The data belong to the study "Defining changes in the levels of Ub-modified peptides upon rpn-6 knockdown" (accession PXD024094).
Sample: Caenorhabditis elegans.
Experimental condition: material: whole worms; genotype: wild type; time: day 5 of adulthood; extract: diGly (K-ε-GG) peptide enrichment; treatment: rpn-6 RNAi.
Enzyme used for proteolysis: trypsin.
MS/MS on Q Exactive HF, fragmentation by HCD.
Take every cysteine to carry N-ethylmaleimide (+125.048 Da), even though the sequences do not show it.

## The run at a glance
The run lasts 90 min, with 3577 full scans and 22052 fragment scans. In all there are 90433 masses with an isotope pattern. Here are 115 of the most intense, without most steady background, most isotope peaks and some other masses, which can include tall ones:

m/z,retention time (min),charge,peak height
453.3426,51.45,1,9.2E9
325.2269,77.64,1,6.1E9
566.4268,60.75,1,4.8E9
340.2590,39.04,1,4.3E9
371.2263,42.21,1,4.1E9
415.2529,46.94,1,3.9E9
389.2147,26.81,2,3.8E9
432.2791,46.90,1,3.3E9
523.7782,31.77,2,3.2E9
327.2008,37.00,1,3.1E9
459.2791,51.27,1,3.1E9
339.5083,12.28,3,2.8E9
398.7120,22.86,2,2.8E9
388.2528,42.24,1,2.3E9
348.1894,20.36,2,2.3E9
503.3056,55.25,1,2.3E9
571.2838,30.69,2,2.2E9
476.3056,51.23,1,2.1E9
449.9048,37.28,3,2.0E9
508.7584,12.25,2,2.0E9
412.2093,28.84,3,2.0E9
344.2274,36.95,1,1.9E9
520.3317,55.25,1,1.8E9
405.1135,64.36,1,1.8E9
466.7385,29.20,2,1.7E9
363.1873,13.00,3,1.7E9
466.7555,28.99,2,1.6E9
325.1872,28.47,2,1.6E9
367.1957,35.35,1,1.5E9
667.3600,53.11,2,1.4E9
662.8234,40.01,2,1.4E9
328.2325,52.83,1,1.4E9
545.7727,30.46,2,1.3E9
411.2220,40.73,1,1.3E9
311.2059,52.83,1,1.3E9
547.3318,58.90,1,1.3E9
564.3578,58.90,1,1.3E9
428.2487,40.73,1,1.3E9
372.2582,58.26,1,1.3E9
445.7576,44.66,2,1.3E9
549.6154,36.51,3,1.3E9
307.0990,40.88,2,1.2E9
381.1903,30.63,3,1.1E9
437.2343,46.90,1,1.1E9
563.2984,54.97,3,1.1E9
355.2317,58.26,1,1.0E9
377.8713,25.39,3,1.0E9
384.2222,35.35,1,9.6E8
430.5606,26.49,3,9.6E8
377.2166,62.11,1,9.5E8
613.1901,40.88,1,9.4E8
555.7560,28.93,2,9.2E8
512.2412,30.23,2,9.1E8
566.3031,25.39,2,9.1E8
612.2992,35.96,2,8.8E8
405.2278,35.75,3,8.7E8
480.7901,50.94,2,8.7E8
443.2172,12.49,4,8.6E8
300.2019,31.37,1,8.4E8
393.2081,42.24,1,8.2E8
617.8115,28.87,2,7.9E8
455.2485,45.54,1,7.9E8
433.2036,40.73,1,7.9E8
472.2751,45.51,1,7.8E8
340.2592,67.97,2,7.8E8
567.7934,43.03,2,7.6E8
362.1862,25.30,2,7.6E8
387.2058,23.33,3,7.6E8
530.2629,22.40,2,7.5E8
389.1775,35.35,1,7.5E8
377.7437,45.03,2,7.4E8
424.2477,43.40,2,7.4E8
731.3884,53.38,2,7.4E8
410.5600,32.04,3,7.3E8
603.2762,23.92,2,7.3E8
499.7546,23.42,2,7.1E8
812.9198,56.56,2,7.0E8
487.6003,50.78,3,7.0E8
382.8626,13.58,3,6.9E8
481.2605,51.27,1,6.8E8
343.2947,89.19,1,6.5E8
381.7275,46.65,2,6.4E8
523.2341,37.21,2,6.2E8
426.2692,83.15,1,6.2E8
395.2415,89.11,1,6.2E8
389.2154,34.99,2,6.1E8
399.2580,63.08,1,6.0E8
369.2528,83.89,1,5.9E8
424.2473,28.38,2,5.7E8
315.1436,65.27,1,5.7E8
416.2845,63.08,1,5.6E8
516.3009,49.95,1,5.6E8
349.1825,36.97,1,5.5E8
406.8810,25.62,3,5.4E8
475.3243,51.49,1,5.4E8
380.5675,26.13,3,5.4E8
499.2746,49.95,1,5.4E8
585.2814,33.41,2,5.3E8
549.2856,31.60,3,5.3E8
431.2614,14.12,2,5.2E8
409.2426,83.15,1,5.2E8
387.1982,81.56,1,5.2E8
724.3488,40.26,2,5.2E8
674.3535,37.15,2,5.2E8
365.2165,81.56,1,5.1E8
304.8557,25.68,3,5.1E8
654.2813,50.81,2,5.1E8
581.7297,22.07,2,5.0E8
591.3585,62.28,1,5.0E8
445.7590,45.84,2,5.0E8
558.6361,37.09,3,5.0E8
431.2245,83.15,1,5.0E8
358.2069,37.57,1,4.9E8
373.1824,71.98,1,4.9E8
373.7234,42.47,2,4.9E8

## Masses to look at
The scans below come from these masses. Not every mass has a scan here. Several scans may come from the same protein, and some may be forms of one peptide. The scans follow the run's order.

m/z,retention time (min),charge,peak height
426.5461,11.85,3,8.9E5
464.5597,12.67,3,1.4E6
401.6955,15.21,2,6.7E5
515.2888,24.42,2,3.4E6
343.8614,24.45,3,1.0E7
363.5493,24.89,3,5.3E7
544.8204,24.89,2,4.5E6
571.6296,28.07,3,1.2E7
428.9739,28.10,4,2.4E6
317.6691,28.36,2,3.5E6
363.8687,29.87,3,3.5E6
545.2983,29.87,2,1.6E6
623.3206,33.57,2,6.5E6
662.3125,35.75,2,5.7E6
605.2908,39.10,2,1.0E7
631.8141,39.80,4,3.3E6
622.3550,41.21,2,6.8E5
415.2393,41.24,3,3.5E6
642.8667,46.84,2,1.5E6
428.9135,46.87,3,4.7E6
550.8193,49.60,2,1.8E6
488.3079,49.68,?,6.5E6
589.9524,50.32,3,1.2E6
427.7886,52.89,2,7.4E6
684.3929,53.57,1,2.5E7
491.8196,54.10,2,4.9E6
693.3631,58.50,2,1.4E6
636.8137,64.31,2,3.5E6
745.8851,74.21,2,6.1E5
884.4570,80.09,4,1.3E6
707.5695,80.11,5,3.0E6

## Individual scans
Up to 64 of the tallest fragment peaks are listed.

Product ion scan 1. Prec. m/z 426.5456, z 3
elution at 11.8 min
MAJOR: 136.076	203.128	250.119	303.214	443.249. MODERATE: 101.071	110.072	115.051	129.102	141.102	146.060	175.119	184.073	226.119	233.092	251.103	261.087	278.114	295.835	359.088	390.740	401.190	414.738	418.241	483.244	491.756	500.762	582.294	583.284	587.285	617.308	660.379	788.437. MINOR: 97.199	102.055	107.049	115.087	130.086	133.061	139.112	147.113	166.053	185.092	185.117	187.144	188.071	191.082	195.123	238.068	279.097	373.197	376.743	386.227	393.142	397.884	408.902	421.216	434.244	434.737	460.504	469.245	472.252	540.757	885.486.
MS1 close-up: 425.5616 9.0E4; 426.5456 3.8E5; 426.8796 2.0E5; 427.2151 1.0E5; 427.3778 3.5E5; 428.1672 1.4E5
Leading candidate: NYDPQK[GG]DKR, very high
Matched peaks: immonium Q 101.071, immonium Y 136.076, y1 175.119, internal-PQ 226.119, a2 250.119, internal-YD-CO 251.103, b2-NH3 261.087, b2 278.114, internal-YD 279.097, y6 3+ 295.835, y2 303.214, b3 393.142, y3 418.241, y6-H2O 2+ 434.244, y6-NH3 2+ 434.737, y6 2+ 443.249, y7-H2O 2+ 491.756, y7 2+ 500.762, y8 2+ 582.294, internal-DPQK[GG] 583.284, y4 660.379, y5 788.437, y6 885.486

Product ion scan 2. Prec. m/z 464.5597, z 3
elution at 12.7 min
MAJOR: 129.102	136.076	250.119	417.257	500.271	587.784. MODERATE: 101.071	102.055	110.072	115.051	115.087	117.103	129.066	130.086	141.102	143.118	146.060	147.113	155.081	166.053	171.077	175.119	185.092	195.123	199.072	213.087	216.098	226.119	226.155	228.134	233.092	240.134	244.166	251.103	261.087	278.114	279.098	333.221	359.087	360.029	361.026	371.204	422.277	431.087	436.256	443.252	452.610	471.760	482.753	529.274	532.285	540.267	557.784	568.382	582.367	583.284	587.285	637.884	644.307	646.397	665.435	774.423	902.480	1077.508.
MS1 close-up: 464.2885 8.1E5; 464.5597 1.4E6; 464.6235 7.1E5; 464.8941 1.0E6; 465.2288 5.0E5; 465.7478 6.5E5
Compared with scan 1, the neutral mass is about 114.04 Da heavier. Recurring here: that scan's b2 and y1. Shifted by that mass, divided by the ion's charge: scan 1's y2 to 417.257, y3 to 532.285, y4 to 774.423, y5 to 902.480, y6 2+ to 500.271.
Leading candidate: NYDPQK[GG]DK[GG]R, high
Matched peaks: immonium Q 101.071, immonium Y 136.076, y1 175.119, a2 250.119, b2-NH3 261.087, b2 278.114, y2 417.257, y6 2+ 500.271, y3 532.285, y7 2+ 557.784, internal-DPQK[GG] 583.284, y4 774.423, y5 902.480

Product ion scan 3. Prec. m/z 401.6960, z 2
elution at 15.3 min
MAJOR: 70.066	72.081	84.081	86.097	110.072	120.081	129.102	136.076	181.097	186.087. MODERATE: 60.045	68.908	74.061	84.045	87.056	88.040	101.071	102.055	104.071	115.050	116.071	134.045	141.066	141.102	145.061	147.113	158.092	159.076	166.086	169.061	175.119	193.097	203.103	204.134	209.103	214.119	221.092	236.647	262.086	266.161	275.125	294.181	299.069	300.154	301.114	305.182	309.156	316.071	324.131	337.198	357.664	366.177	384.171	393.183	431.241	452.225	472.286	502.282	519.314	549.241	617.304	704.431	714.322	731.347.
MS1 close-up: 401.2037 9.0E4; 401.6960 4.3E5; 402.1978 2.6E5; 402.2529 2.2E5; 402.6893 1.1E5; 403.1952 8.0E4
Leading candidate: ANDAFEK[Label:13C(6)15N(2)], high
Matched peaks: immonium E-H2O 84.045, immonium N 87.056, immonium D 88.040, immonium E 102.055, immonium F 120.081, a2 158.092, b2-NH3 169.061, b2 186.087, y2-H2O 266.161, y5-H2O 2+ 300.154, b3 301.114, y5 2+ 309.156, y6-NH3 2+ 357.664, y6 2+ 366.177, precursor-NH3 2+ 393.183, y3 431.241, y4 502.282, y5 617.304, y6-NH3 714.322, y6 731.347

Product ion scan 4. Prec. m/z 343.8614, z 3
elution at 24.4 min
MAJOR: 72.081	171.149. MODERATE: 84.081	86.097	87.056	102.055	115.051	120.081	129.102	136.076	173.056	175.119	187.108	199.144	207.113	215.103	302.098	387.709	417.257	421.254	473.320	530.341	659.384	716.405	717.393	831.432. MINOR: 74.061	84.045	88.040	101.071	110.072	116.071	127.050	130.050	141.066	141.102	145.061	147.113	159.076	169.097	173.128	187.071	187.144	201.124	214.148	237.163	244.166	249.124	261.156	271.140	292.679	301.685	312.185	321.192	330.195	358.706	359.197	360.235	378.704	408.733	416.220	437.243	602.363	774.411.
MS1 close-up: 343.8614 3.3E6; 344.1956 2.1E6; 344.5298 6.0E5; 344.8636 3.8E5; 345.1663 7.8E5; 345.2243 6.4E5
Leading candidate: VVDGELK[GG]R, very high
Matched peaks: immonium V 72.081, immonium E-H2O 84.045, immonium L/I 86.097, immonium D 88.040, immonium E 102.055, internal-DG-CO 145.061, internal-GE-CO 159.076, a2 171.149, internal-DG 173.056, y1 175.119, internal-GE 187.071, internal-VD-CO 187.108, b2 199.144, internal-VD 215.103, internal-DGE 302.098, y4-H2O 2+ 321.192, y4 2+ 330.195, y5 2+ 358.706, y6 2+ 416.220, y2 417.257, y3 530.341, y4 659.384, y5 716.405, y6 831.432

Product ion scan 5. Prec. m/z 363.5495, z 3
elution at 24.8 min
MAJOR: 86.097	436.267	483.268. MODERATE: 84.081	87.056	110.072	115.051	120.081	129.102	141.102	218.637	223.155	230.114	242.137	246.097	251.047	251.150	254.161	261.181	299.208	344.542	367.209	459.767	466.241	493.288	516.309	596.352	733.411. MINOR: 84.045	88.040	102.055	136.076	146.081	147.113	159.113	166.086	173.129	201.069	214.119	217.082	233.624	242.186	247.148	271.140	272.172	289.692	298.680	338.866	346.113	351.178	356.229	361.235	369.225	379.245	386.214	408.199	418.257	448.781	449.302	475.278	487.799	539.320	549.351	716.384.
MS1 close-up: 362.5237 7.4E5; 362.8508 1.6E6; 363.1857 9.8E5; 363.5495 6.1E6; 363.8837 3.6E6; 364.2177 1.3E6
Leading candidate: LK[GG]HIPRPN, very high
Matched peaks: immonium L/I 86.097, immonium N 87.056, immonium H 110.072, y1-H2O 115.051, internal-HI-CO 223.155, y2 230.114, y4-NH3 2+ 233.624, y4 2+ 242.137, b3 2+ 247.148, internal-HI 251.150, internal-PR 254.161, y5 2+ 298.680, b2 356.229, y6 2+ 367.209, y3 386.214, y4-NH3 466.241, b3-H2O 475.278, y4 483.268, b3 493.288, y5 596.352, y6-NH3 716.384, y6 733.411

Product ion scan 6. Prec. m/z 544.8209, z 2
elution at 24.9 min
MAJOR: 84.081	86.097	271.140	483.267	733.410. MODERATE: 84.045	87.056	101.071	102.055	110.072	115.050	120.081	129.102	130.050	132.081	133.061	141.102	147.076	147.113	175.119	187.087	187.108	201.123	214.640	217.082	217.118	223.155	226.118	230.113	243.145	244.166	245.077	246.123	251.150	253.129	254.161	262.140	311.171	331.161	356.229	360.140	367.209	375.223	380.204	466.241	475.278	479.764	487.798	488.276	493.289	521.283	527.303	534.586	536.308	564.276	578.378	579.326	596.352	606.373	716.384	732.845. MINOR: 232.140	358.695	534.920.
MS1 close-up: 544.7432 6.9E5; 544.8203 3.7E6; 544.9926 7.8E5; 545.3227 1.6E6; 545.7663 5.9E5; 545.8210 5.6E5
The same neutral mass as scan 5, at another charge and at about the same time. Recurring here: that scan's b2, b3, y2, y4, y5, y6 and y6 2+.
Leading candidate: LK[GG]HIPRPN, very high
Matched peaks: immonium L/I 86.097, immonium N 87.056, immonium H 110.072, y1-H2O 115.050, y1 133.061, internal-HI-CO 223.155, y2 230.113, internal-HI 251.150, internal-PR 254.161, b2 356.229, y6-NH3 2+ 358.695, y6 2+ 367.209, internal-K[GG]H 380.204, y4-NH3 466.241, b3-H2O 475.278, y7-NH3 2+ 479.764, y4 483.267, y7 2+ 488.276, b3 493.289, precursor-NH3 2+ 536.308, a4 578.378, y5-NH3 579.326, y5 596.352, b4 606.373, y6-NH3 716.384, y6 733.410

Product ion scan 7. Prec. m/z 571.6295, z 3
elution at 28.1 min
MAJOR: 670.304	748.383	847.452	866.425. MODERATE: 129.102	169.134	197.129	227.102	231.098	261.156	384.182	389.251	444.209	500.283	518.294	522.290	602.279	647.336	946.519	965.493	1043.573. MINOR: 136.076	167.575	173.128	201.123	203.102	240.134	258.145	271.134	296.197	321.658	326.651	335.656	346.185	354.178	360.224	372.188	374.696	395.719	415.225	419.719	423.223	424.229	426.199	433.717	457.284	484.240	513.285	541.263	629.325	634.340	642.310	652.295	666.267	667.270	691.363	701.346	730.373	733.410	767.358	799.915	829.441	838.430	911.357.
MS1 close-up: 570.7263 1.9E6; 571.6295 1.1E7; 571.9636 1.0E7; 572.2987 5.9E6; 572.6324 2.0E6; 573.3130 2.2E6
Leading candidate: KEDAPEPVVTEEK[GG]K, high
Matched peaks: y1-H2O 129.102, internal-PV-CO 169.134, internal-VT-CO 173.128, internal-PV 197.129, internal-VT 201.123, internal-TE-CO 203.102, internal-PE 227.102, internal-TE 231.098, b2-H2O 240.134, b2 258.145, b5 2+ 271.134, internal-PVV 296.197, b6-H2O 2+ 326.651, b6 2+ 335.656, internal-EK[GG]-H2O 354.178, internal-EK[GG] 372.188, y5 2+ 374.696, b7 2+ 384.182, y2 389.251, y6-H2O 2+ 415.225, internal-PEPV 423.223, y6 2+ 424.229, b4-H2O 426.199, b8 2+ 433.717, b4 444.209, y3-H2O 500.283, y8-H2O 2+ 513.285, y3 518.294, y8 2+ 522.290, b5 541.263, internal-TEEK[GG] 602.279, y4-H2O 629.325, a6 642.310, y4 647.336, b6-H2O 652.295, b6 670.304, y5-H2O 730.373, y5 748.383, b7 767.358, y6-H2O 829.441, a8 838.430, y6 847.452, b8 866.425, y7 946.519, b9 965.493, y8 1043.573

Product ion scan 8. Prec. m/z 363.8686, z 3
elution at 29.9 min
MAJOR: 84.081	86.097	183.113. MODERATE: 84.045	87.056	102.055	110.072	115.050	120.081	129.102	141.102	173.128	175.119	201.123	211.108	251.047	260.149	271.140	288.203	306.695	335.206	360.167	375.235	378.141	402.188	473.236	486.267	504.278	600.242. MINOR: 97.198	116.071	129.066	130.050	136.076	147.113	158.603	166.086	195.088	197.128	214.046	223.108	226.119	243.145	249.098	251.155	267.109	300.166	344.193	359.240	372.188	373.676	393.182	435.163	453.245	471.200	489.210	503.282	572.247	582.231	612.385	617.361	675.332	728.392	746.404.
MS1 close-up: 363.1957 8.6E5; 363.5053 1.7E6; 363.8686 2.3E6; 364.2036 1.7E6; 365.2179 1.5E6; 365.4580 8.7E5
Leading candidate: TK[GG]EIESLR, very high
Matched peaks: immonium E-H2O 84.045, immonium L/I 86.097, immonium E 102.055, y1 175.119, y2 288.203, b2 344.193, y3 375.235, b3 473.236, y4-H2O 486.267, y4 504.278, y5 617.361, y6-H2O 728.392, y6 746.404

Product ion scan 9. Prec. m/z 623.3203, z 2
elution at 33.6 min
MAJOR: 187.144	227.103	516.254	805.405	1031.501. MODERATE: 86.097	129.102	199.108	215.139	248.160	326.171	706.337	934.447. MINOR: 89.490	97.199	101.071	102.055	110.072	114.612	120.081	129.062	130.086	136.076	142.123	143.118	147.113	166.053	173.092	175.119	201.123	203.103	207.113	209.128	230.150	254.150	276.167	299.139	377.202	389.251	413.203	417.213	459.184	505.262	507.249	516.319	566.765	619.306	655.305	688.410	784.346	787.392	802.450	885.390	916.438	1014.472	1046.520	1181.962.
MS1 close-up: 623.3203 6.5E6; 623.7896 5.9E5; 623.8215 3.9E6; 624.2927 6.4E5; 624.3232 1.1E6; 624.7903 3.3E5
Leading candidate: TIPEVSNQETK, very high
Matched peaks: immonium L/I 86.097, immonium Q 101.071, immonium E 102.055, y1-H2O 129.102, y1-NH3 130.086, y1 147.113, a2 187.144, internal-PE-CO 199.108, b2 215.139, internal-PE 227.103, y2-H2O 230.150, y2 248.160, internal-PEV 326.171, y3 377.202, internal-PEVS 413.203, internal-SNQE 459.184, y4 505.262, y9-H2O 2+ 507.249, y9 2+ 516.254, y5 619.306, internal-PEVSNQ 655.305, y6 706.337, y7-H2O 787.392, y7 805.405, y8-H2O 916.438, y8 934.447, y9-NH3 1014.472, y9 1031.501

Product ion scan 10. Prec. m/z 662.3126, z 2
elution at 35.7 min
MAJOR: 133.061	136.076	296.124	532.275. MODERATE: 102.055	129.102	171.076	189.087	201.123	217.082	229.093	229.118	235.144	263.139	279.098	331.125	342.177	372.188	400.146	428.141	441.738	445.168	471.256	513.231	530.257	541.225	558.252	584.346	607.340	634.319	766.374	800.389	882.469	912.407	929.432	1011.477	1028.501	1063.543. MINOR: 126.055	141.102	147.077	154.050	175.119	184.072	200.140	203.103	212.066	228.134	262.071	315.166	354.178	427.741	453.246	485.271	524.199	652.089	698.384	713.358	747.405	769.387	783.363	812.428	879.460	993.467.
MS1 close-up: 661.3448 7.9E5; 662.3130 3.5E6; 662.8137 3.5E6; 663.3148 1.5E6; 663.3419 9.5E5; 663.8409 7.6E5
Leading candidate: SENNLK[GG]EVYN, very high
Matched peaks: immonium E 102.055, y1 133.061, immonium Y 136.076, a2 189.087, internal-NL-CO 200.140, internal-EV-CO 201.123, b2 217.082, internal-NL 228.134, internal-NN 229.093, internal-EV 229.118, internal-VY-CO 235.144, internal-VY 263.139, y2-NH3 279.098, y2 296.124, b3 331.125, internal-NNL 342.177, internal-K[GG]E-H2O 354.178, internal-K[GG]E 372.188, b4-NH3 428.141, b4 445.168, internal-K[GG]EV-H2O 453.246, internal-K[GG]EV 471.256, internal-LK[GG]E 485.271, a5 530.257, b5-NH3 541.225, b5 558.252, internal-K[GG]EVY 634.319, y5 766.374, b6-NH3 783.363, b6 800.389, y6 879.460, b7-NH3 912.407, b7 929.432, b8-NH3 1011.477, b8 1028.501

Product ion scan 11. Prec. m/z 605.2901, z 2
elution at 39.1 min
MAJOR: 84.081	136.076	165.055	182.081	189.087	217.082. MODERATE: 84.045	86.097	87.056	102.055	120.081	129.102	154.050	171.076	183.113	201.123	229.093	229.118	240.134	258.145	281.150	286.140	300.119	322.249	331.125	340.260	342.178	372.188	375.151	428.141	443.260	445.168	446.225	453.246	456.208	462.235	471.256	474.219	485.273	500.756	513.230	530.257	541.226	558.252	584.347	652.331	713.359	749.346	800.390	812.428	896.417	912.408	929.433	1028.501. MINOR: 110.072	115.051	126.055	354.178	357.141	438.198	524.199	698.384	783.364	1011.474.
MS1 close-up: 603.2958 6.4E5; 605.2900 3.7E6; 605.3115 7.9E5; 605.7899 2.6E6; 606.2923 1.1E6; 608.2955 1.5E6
Compared with scan 10, the neutral mass is about 114.04 Da lighter. The peaks in common include that scan's b2, b3, b4, b5, b6, b7 and b8. Shifted by that mass: that scan's y2 to 182.081 (y1 here), y5 to 652.331 (y4 here).
Leading candidate: SENNLK[GG]EVY, very high
Matched peaks: immonium E-H2O 84.045, immonium L/I 86.097, immonium N 87.056, immonium E 102.055, immonium Y 136.076, y1 182.081, a2 189.087, internal-EV-CO 201.123, b2 217.082, internal-NN 229.093, internal-EV 229.118, y2 281.150, b3 331.125, internal-NNL 342.178, internal-K[GG]E-H2O 354.178, internal-K[GG]E 372.188, b4-NH3 428.141, b4 445.168, internal-K[GG]EV-H2O 453.246, internal-K[GG]EV 471.256, internal-LK[GG]E 485.273, a5 530.257, b5-NH3 541.226, b5 558.252, y4 652.331, b6-NH3 783.364, b6 800.390, b7-NH3 912.408, b7 929.433, b8-NH3 1011.474, b8 1028.501

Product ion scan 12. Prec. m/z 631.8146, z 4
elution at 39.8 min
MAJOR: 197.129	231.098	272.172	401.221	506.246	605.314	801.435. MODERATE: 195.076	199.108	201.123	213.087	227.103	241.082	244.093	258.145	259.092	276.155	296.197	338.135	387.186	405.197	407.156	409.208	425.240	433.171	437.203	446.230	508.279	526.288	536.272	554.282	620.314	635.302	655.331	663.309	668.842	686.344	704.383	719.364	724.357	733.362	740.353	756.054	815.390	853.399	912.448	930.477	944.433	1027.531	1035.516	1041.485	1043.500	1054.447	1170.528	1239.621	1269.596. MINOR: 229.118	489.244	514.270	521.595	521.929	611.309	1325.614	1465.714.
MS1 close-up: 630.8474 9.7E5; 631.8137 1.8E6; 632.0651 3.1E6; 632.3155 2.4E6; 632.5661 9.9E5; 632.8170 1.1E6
Leading candidate: EEPVVEEKK[GG]EDAPEPVVTEEK, low; else EEPVVEEK[GG]KEDAPEPVVTEEK, low
Matched peaks (best match): internal-PV 197.129, internal-EP-CO 199.108, internal-VT 201.123, internal-EP 227.103, internal-VE 229.118, a2 231.098, b2-H2O 241.082, y2-H2O 258.145, b2 259.092, y2 276.155, internal-PVV 296.197, b3-H2O 338.135, y3-H2O 387.186, y7 2+ 401.221, y3 405.197, internal-EPVV 425.240, b4-H2O 437.203, y4 506.246, y9 2+ 514.270, a5 526.288, b5-H2O 536.272, b5 554.282, y5 605.314, internal-PVVTEE 655.331, y12-NH3 2+ 663.309, y6 704.383, b12-H2O 2+ 740.353, y19 3+ 756.054, y7 801.435, b14-H2O 2+ 853.399, y15-H2O 2+ 912.448, y8 930.477, y9 1027.531, y17 2+ 1035.516, y12-NH3 1325.614

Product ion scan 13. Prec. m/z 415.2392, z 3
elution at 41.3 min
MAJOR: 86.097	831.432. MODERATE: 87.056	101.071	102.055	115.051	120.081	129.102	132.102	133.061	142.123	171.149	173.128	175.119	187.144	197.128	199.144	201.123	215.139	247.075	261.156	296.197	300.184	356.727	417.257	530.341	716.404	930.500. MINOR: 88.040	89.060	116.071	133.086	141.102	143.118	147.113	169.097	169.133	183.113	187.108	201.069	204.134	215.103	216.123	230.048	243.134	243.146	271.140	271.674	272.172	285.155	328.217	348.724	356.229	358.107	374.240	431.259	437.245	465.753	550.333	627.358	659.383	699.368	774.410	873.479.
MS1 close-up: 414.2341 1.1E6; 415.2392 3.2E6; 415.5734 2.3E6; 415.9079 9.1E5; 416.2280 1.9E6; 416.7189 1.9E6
Against scan 4, this peptide measures about 214.13 Da heavier. Shared peaks include scan 4's y1, y2, y3, y4, y5 and y6.
Leading candidate: ITVVDGELK[GG]R, very high
Matched peaks: immonium L/I 86.097, immonium D 88.040, immonium E 102.055, internal-VV-CO 171.149, internal-TV-CO 173.128, y1 175.119, internal-TV-H2O 183.113, internal-VD-CO 187.108, a2 187.144, b2-H2O 197.128, internal-VV 199.144, internal-TV 201.123, internal-VD 215.103, b2 215.139, internal-EL 243.134, b3-H2O 296.197, internal-LK[GG] 356.229, y2 417.257, y7 2+ 465.753, y3 530.341, y4 659.383, y5 716.404, y6 831.432, y7 930.500

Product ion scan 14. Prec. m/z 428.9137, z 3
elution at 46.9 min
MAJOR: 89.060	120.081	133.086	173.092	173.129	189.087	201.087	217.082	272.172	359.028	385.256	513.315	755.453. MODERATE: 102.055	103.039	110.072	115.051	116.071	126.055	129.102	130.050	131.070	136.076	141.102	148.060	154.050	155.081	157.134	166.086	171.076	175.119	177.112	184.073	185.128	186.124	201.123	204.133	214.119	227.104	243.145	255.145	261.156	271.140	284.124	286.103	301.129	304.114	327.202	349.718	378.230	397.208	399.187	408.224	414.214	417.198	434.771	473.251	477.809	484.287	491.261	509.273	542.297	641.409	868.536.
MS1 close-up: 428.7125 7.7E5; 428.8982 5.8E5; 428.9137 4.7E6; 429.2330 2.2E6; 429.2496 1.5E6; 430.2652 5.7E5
Leading candidate: SESLIK[GG]QIPR, very high
Matched peaks: immonium E 102.055, y1 175.119, a2 189.087, b2 217.082, y2-NH3 255.145, y2 272.172, b3-H2O 286.103, b3 304.114, y5 2+ 378.230, y3 385.256, b4-H2O 399.187, b4 417.198, y6 2+ 434.771, internal-IK[GG]Q 484.287, y4 513.315, y5 755.453, y6 868.536

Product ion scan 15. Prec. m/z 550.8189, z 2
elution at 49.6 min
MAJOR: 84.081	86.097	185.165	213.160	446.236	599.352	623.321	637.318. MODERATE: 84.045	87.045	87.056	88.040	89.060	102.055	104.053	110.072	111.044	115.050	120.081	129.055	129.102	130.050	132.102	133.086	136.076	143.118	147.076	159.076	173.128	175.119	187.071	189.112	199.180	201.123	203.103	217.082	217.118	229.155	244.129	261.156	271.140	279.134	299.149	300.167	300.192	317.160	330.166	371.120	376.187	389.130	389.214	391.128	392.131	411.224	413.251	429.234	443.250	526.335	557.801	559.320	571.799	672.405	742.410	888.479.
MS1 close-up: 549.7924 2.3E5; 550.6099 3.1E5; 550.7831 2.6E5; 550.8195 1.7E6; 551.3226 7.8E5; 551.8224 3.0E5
Leading candidate: VLSEIIGK[GG]Q, very high
Matched peaks: immonium E-H2O 84.045, immonium L/I 86.097, immonium E 102.055, y1-NH3 130.050, y1 147.076, a2 185.165, b2 213.160, b3 300.192, internal-LSE 330.166, y2 389.214, b4-H2O 411.224, internal-IGK[GG] 413.251, b4 429.234, internal-LSEI 443.250, y3 446.236, internal-IIGK[GG] 526.335, y4 559.320, y5 672.405, y7 888.479

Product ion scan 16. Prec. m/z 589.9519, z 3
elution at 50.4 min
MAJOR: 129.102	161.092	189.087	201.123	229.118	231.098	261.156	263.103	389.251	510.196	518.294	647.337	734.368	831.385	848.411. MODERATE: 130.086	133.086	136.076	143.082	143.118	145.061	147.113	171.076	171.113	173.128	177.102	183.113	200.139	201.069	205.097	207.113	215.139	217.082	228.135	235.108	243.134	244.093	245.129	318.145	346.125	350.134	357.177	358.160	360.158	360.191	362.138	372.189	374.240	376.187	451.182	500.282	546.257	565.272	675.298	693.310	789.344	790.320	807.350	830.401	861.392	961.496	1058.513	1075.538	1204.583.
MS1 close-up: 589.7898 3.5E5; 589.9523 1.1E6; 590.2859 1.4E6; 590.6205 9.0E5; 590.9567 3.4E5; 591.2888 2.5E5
Leading candidate: TSFDLENLNSEEK[GG]K, very high
Matched peaks: y1-H2O 129.102, y1-NH3 130.086, y1 147.113, a2 161.092, b2-H2O 171.076, b2 189.087, internal-NL-CO 200.139, internal-DL-CO 201.123, internal-SF-CO 207.113, internal-LE-CO 215.139, internal-SE 217.082, internal-NL 228.135, internal-DL 229.118, internal-SF 235.108, internal-LE 243.134, internal-EN 244.093, internal-FD 263.103, b3-H2O 318.145, internal-SEE 346.125, internal-SFD 350.134, internal-LEN 357.177, internal-DLE 358.160, internal-EK[GG] 372.189, internal-FDL 376.187, y2 389.251, b4 451.182, y3-H2O 500.282, y3 518.294, b5-H2O 546.257, y4 647.337, b6-H2O 675.298, b6 693.310, y5 734.368, b7-H2O 789.344, b7-NH3 790.320, b7 807.350, y6-H2O 830.401, y6-NH3 831.385, y6 848.411, y7 961.496, y8-NH3 1058.513, y8 1075.538, y9 1204.583

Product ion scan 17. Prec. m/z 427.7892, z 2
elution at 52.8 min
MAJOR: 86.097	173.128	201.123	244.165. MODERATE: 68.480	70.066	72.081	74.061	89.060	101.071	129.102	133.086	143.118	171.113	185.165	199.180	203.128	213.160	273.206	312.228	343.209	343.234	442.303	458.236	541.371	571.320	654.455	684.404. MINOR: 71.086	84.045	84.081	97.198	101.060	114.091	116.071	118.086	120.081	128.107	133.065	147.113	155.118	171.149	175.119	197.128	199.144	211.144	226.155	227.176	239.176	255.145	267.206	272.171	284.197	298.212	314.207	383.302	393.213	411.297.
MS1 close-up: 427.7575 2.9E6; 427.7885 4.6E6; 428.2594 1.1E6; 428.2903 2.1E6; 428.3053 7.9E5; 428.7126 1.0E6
Leading candidate: TVIVVVPK, very high
Matched peaks: immonium P 70.066, immonium V 72.081, a1 74.061, immonium K-NH3 84.081, immonium L/I 86.097, y1-H2O 129.102, y1 147.113, internal-VV-CO 171.149, a2 173.128, internal-VI-CO 185.165, internal-VP 197.128, internal-VV 199.144, b2 201.123, internal-VI 213.160, y2-H2O 226.155, y2 244.165, internal-VVV 298.212, internal-VIV 312.228, b3 314.207, y3 343.234, internal-VIVV 411.297, y4 442.303, y5 541.371, y6 654.455

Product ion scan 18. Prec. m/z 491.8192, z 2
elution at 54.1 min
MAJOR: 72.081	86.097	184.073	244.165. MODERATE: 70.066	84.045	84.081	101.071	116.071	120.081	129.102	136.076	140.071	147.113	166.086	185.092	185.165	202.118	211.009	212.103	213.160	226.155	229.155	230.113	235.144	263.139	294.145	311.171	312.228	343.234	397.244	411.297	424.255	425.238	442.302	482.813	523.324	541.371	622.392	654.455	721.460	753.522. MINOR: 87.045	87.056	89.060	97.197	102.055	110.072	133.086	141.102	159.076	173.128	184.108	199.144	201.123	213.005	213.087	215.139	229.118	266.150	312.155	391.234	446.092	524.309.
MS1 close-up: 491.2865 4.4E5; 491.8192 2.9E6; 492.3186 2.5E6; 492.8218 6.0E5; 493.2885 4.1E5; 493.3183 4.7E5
Relative to scan 17, the neutral mass is about 128.06 Da heavier. Shared peaks include scan 17's y1, y2, y3, y4, y5 and y6.
Leading candidate: QTVIVVVPK, very high
Matched peaks: immonium P 70.066, immonium V 72.081, immonium Q-NH3 84.045, immonium K-NH3 84.081, immonium L/I 86.097, a1 101.071, y1-H2O 129.102, y1 147.113, internal-TV-CO 173.128, internal-VI-CO 185.165, internal-VV 199.144, internal-TV 201.123, a2 202.118, b2-H2O 212.103, b2-NH3 213.087, internal-VI 213.160, y2-H2O 226.155, b2 230.113, y2 244.165, b3-H2O 311.171, b3-NH3 312.155, internal-VIV 312.228, y3 343.234, internal-VIVV 411.297, b4-H2O 424.255, b4-NH3 425.238, y4 442.302, precursor-H2O 2+ 482.813, b5-H2O 523.324, b5-NH3 524.309, y5 541.371, b6-H2O 622.392, y6 654.455, b7-H2O 721.460, y7 753.522

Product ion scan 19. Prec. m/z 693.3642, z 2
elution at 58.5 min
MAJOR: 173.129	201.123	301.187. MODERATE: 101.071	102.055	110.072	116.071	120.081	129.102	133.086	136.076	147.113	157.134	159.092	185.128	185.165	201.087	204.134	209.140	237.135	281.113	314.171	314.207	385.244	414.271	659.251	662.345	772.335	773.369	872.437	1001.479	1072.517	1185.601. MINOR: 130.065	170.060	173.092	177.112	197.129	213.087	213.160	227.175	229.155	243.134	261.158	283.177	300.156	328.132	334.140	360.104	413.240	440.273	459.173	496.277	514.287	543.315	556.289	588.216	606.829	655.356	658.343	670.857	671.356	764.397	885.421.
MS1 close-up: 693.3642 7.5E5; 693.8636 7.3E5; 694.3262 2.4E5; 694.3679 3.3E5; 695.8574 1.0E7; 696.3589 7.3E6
Leading candidate: TVLAEVDDEIPGK, very high
Matched peaks: immonium E 102.055, y1-H2O 129.102, y1 147.113, internal-LA-CO 157.134, internal-AE-CO 173.092, a2 173.129, internal-LA 185.128, internal-VL-CO 185.165, internal-AE 201.087, b2 201.123, y2 204.134, internal-VL 213.160, internal-EI 243.134, y3-H2O 283.177, internal-AEV 300.156, y3 301.187, internal-LAE 314.171, b3 314.207, internal-DDE 360.104, b4 385.244, internal-VLAE 413.240, y4 414.271, internal-EVDD 459.173, b5-H2O 496.277, b5 514.287, y5 543.315, y6 658.343, y7 773.369, y8 872.437, y9 1001.479, y10 1072.517, y11 1185.601

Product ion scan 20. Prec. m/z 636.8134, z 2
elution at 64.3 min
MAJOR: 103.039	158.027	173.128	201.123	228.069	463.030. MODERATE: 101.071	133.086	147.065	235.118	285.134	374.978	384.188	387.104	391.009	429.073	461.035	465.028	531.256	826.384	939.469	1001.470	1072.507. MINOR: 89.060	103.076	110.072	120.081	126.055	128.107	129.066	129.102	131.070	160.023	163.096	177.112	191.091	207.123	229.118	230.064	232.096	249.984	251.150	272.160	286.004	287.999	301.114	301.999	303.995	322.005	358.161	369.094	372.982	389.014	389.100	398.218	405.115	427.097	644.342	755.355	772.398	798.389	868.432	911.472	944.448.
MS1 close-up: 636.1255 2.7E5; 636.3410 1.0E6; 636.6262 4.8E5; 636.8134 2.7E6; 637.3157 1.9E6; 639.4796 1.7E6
Leading candidate: TVAGGDQIFHLD, very high
Matched peaks: immonium Q 101.071, immonium H 110.072, immonium F 120.081, a2 173.128, b2 201.123, y2-H2O 229.118, b3 272.160, internal-GDQ 301.114, y3 384.188, internal-IFH 398.218, y4 531.256, y5 644.342, y6 772.398, y8 944.448, y9 1001.470, y10 1072.507

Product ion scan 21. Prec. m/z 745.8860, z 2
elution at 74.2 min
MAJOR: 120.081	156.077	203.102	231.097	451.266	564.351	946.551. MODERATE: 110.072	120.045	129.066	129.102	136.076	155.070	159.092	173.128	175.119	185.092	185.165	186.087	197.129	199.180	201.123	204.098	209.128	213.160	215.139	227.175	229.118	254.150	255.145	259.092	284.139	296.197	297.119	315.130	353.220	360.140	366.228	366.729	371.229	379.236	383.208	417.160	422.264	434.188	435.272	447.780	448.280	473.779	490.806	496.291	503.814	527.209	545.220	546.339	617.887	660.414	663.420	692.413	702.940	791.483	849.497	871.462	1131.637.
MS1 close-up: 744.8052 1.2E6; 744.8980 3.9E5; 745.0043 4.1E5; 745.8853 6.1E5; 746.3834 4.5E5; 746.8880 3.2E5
Leading candidate: TEEGQPWVLPVVH, very high
Matched peaks: immonium H 110.072, y1 156.077, immonium W 159.092, internal-VL-CO 185.165, internal-GQ 186.087, internal-PV 197.129, a2 203.102, internal-VL 213.160, b2 231.097, y2 255.145, internal-EE 259.092, internal-PW 284.139, internal-PVV 296.197, internal-EGQ-H2O 297.119, internal-EGQ 315.130, b3 360.140, internal-PWV 383.208, b4 417.160, y4 451.266, y8 2+ 473.779, internal-PWVL 496.291, b5-H2O 527.209, b5 545.220, y5 564.351, y6 663.420, internal-PWVLPV 692.413, y7 849.497, y8 946.551, y10 1131.637

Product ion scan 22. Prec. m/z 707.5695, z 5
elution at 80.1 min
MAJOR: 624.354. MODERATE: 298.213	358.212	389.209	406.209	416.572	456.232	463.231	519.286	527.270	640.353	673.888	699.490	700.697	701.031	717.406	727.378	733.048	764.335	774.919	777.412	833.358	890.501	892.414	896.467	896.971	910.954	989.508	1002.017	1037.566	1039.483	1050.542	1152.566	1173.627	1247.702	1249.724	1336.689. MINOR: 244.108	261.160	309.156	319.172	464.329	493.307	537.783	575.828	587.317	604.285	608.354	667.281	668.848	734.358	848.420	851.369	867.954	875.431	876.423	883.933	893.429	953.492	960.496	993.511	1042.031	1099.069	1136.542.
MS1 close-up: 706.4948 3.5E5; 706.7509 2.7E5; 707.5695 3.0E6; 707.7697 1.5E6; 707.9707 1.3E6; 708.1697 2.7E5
Leading candidate: ALLFDNNTGKVYPPPNGWDSVPIFIHLAHGSR at M+1, very high
Matched peaks: internal-GW 244.108, internal-LF 261.160, b3 298.213, internal-PPN 309.156, y3 319.172, internal-PIF 358.212, y7 2+ 389.209, internal-PPPN 406.209, y11 3+ 416.572, y4 456.232, internal-PPPNG 463.231, y9 2+ 519.286, y5 527.270, b10 2+ 537.783, y10 2+ 575.828, b11 2+ 587.317, internal-PIFIH 608.354, y11 2+ 624.354, y6 640.353, internal-PPNGWD 667.281, b12 2+ 668.848, y12 2+ 673.888, y19 3+ 700.697, y19 3+ isotope 701.031, y13 2+ 717.406, y20 3+ 733.048, y14 2+ 774.919, y7 777.412, y15 2+ 867.954, y8 890.501, y16 2+ 896.467, y16 2+ isotope 896.971, y17 2+ 953.492, y18-NH3 2+ 993.511, y18 2+ 1002.017, y9 1037.566, y19-NH3 2+ 1042.031, y19 2+ 1050.542, y20 2+ 1099.069, b11 1173.627, y11 1247.702, b12 1336.689

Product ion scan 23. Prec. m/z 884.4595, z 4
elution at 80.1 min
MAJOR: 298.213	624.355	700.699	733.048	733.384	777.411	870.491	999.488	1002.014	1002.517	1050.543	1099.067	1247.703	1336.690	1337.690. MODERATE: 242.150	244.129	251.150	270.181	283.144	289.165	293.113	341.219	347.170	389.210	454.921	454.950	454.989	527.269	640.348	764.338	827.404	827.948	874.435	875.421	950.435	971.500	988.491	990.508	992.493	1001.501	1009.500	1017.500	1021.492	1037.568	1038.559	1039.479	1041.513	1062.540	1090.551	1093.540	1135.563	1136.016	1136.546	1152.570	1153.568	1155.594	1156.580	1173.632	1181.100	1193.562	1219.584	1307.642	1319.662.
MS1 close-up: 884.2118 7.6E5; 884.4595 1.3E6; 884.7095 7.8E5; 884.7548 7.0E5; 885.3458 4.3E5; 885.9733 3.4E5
Leading candidate: ALLFDNNTGKVYPPPNGWDSVPIFIHLAHGSR at M+2, high
Matched peaks: internal-IH 251.150, b3 298.213, y7 2+ 389.210, y5 527.269, y11 2+ 624.355, y6 640.348, y19 3+ 700.699, y20 3+ 733.048, y20 3+ isotope 733.384, y7 777.411, y18 2+ 1002.014, y18 2+ isotope 1002.517, y9 1037.568, b19-H2O 2+ 1041.513, y19 2+ 1050.543, y20-NH3 2+ 1090.551, y20 2+ 1099.067, b11 1173.632, y11 1247.703, b12-NH3 1319.662, b12 1336.690, b12 isotope 1337.690

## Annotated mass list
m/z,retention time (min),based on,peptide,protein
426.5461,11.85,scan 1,NYDPQK[GG]DKR,rpl-10a
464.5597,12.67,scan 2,NYDPQK[GG]DK[GG]R,rpl-10a
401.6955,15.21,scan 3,ANDAFEK[Label:13C(6)15N(2)],AMPK1_CBM domain-containing protein (H2L049)
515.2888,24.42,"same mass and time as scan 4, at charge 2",VVDGELK[GG]R,rop-1
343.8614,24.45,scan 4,VVDGELK[GG]R,rop-1
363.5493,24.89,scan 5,LK[GG]HIPRPN,rpl-10a
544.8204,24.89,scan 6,LK[GG]HIPRPN,rpl-10a
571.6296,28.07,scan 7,KEDAPEPVVTEEK[GG]K,attf-2
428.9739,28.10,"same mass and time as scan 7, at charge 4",KEDAPEPVVTEEK[GG]K,attf-2
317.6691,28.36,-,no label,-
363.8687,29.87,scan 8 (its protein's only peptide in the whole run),TK[GG]EIESLR,ifa-4 (rests on one peptide)
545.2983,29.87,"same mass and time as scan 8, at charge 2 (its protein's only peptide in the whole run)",TK[GG]EIESLR,ifa-4 (rests on one peptide)
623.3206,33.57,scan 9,TIPEVSNQETK,attf-2
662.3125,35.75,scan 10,SENNLK[GG]EVYN,DUF305 domain-containing protein (H2L2H9)
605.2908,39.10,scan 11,SENNLK[GG]EVY,DUF305 domain-containing protein (H2L2H9)
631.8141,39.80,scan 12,EEPVVEEKK[GG]EDAPEPVVTEEK (site uncertain),attf-2
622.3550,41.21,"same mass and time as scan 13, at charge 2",ITVVDGELK[GG]R,rop-1
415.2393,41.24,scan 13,ITVVDGELK[GG]R,rop-1
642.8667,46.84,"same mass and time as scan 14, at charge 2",SESLIK[GG]QIPR,rpl-10a
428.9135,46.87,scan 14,SESLIK[GG]QIPR,rpl-10a
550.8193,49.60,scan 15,VLSEIIGK[GG]Q,vha-11
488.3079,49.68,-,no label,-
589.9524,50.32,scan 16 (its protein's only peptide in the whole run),TSFDLENLNSEEK[GG]K,Transmembrane protein 144 homolog (O01810) (rests on one peptide)
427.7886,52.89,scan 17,TVIVVVPK,vha-11
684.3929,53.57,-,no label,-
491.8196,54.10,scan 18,QTVIVVVPK,vha-11
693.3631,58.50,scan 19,TVLAEVDDEIPGK,attf-2
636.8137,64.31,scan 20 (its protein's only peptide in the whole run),TVAGGDQIFHLD,Periplasmic protein (Q19064) (rests on one peptide)
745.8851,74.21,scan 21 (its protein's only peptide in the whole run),TEEGQPWVLPVVH,got-1.2 (rests on one peptide)
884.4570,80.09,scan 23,ALLFDNNTGKVYPPPNGWDSVPIFIHLAHGSR at M+2,AMPK1_CBM domain-containing protein (H2L049)
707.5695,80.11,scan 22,ALLFDNNTGKVYPPPNGWDSVPIFIHLAHGSR at M+1,AMPK1_CBM domain-containing protein (H2L049)

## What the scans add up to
- Scans 1, 2, 5, 6 and 14: 3 peptides of Large ribosomal subunit protein uL1 (rpl-10a, Q9N4I4). These scans cover residues 39-47, 54-61 and 112-121 of its 216 residues.
- Scans 3, 22 and 23: 2 peptides of AMPK1_CBM domain-containing protein (CELE_F46H5.7, H2L049). These scans cover residues 56-87 and 98-104 of its 578 residues.
- Scans 4 and 13: 2 peptides of RNA-binding protein RO60 (rop-1, Q27274). These scans cover residues 41-50 of its 643 residues.
- Scans 7, 9, 12 and 19: 4 peptides of AT hook Transcription Factor family (attf-2, O17406). These scans cover residues 7-17, 105-126 and 285-297 of its 415 residues.
- Scans 10 and 11: 2 peptides of DUF305 domain-containing protein (CELE_F26F2.13, H2L2H9). These scans cover residues 49-58 of its 78 residues.
- Scans 15, 17 and 18: 3 peptides of V-type proton ATPase subunit C (vha-11, Q9XXU9). These scans cover residues 122-130 and 185-193 of its 384 residues.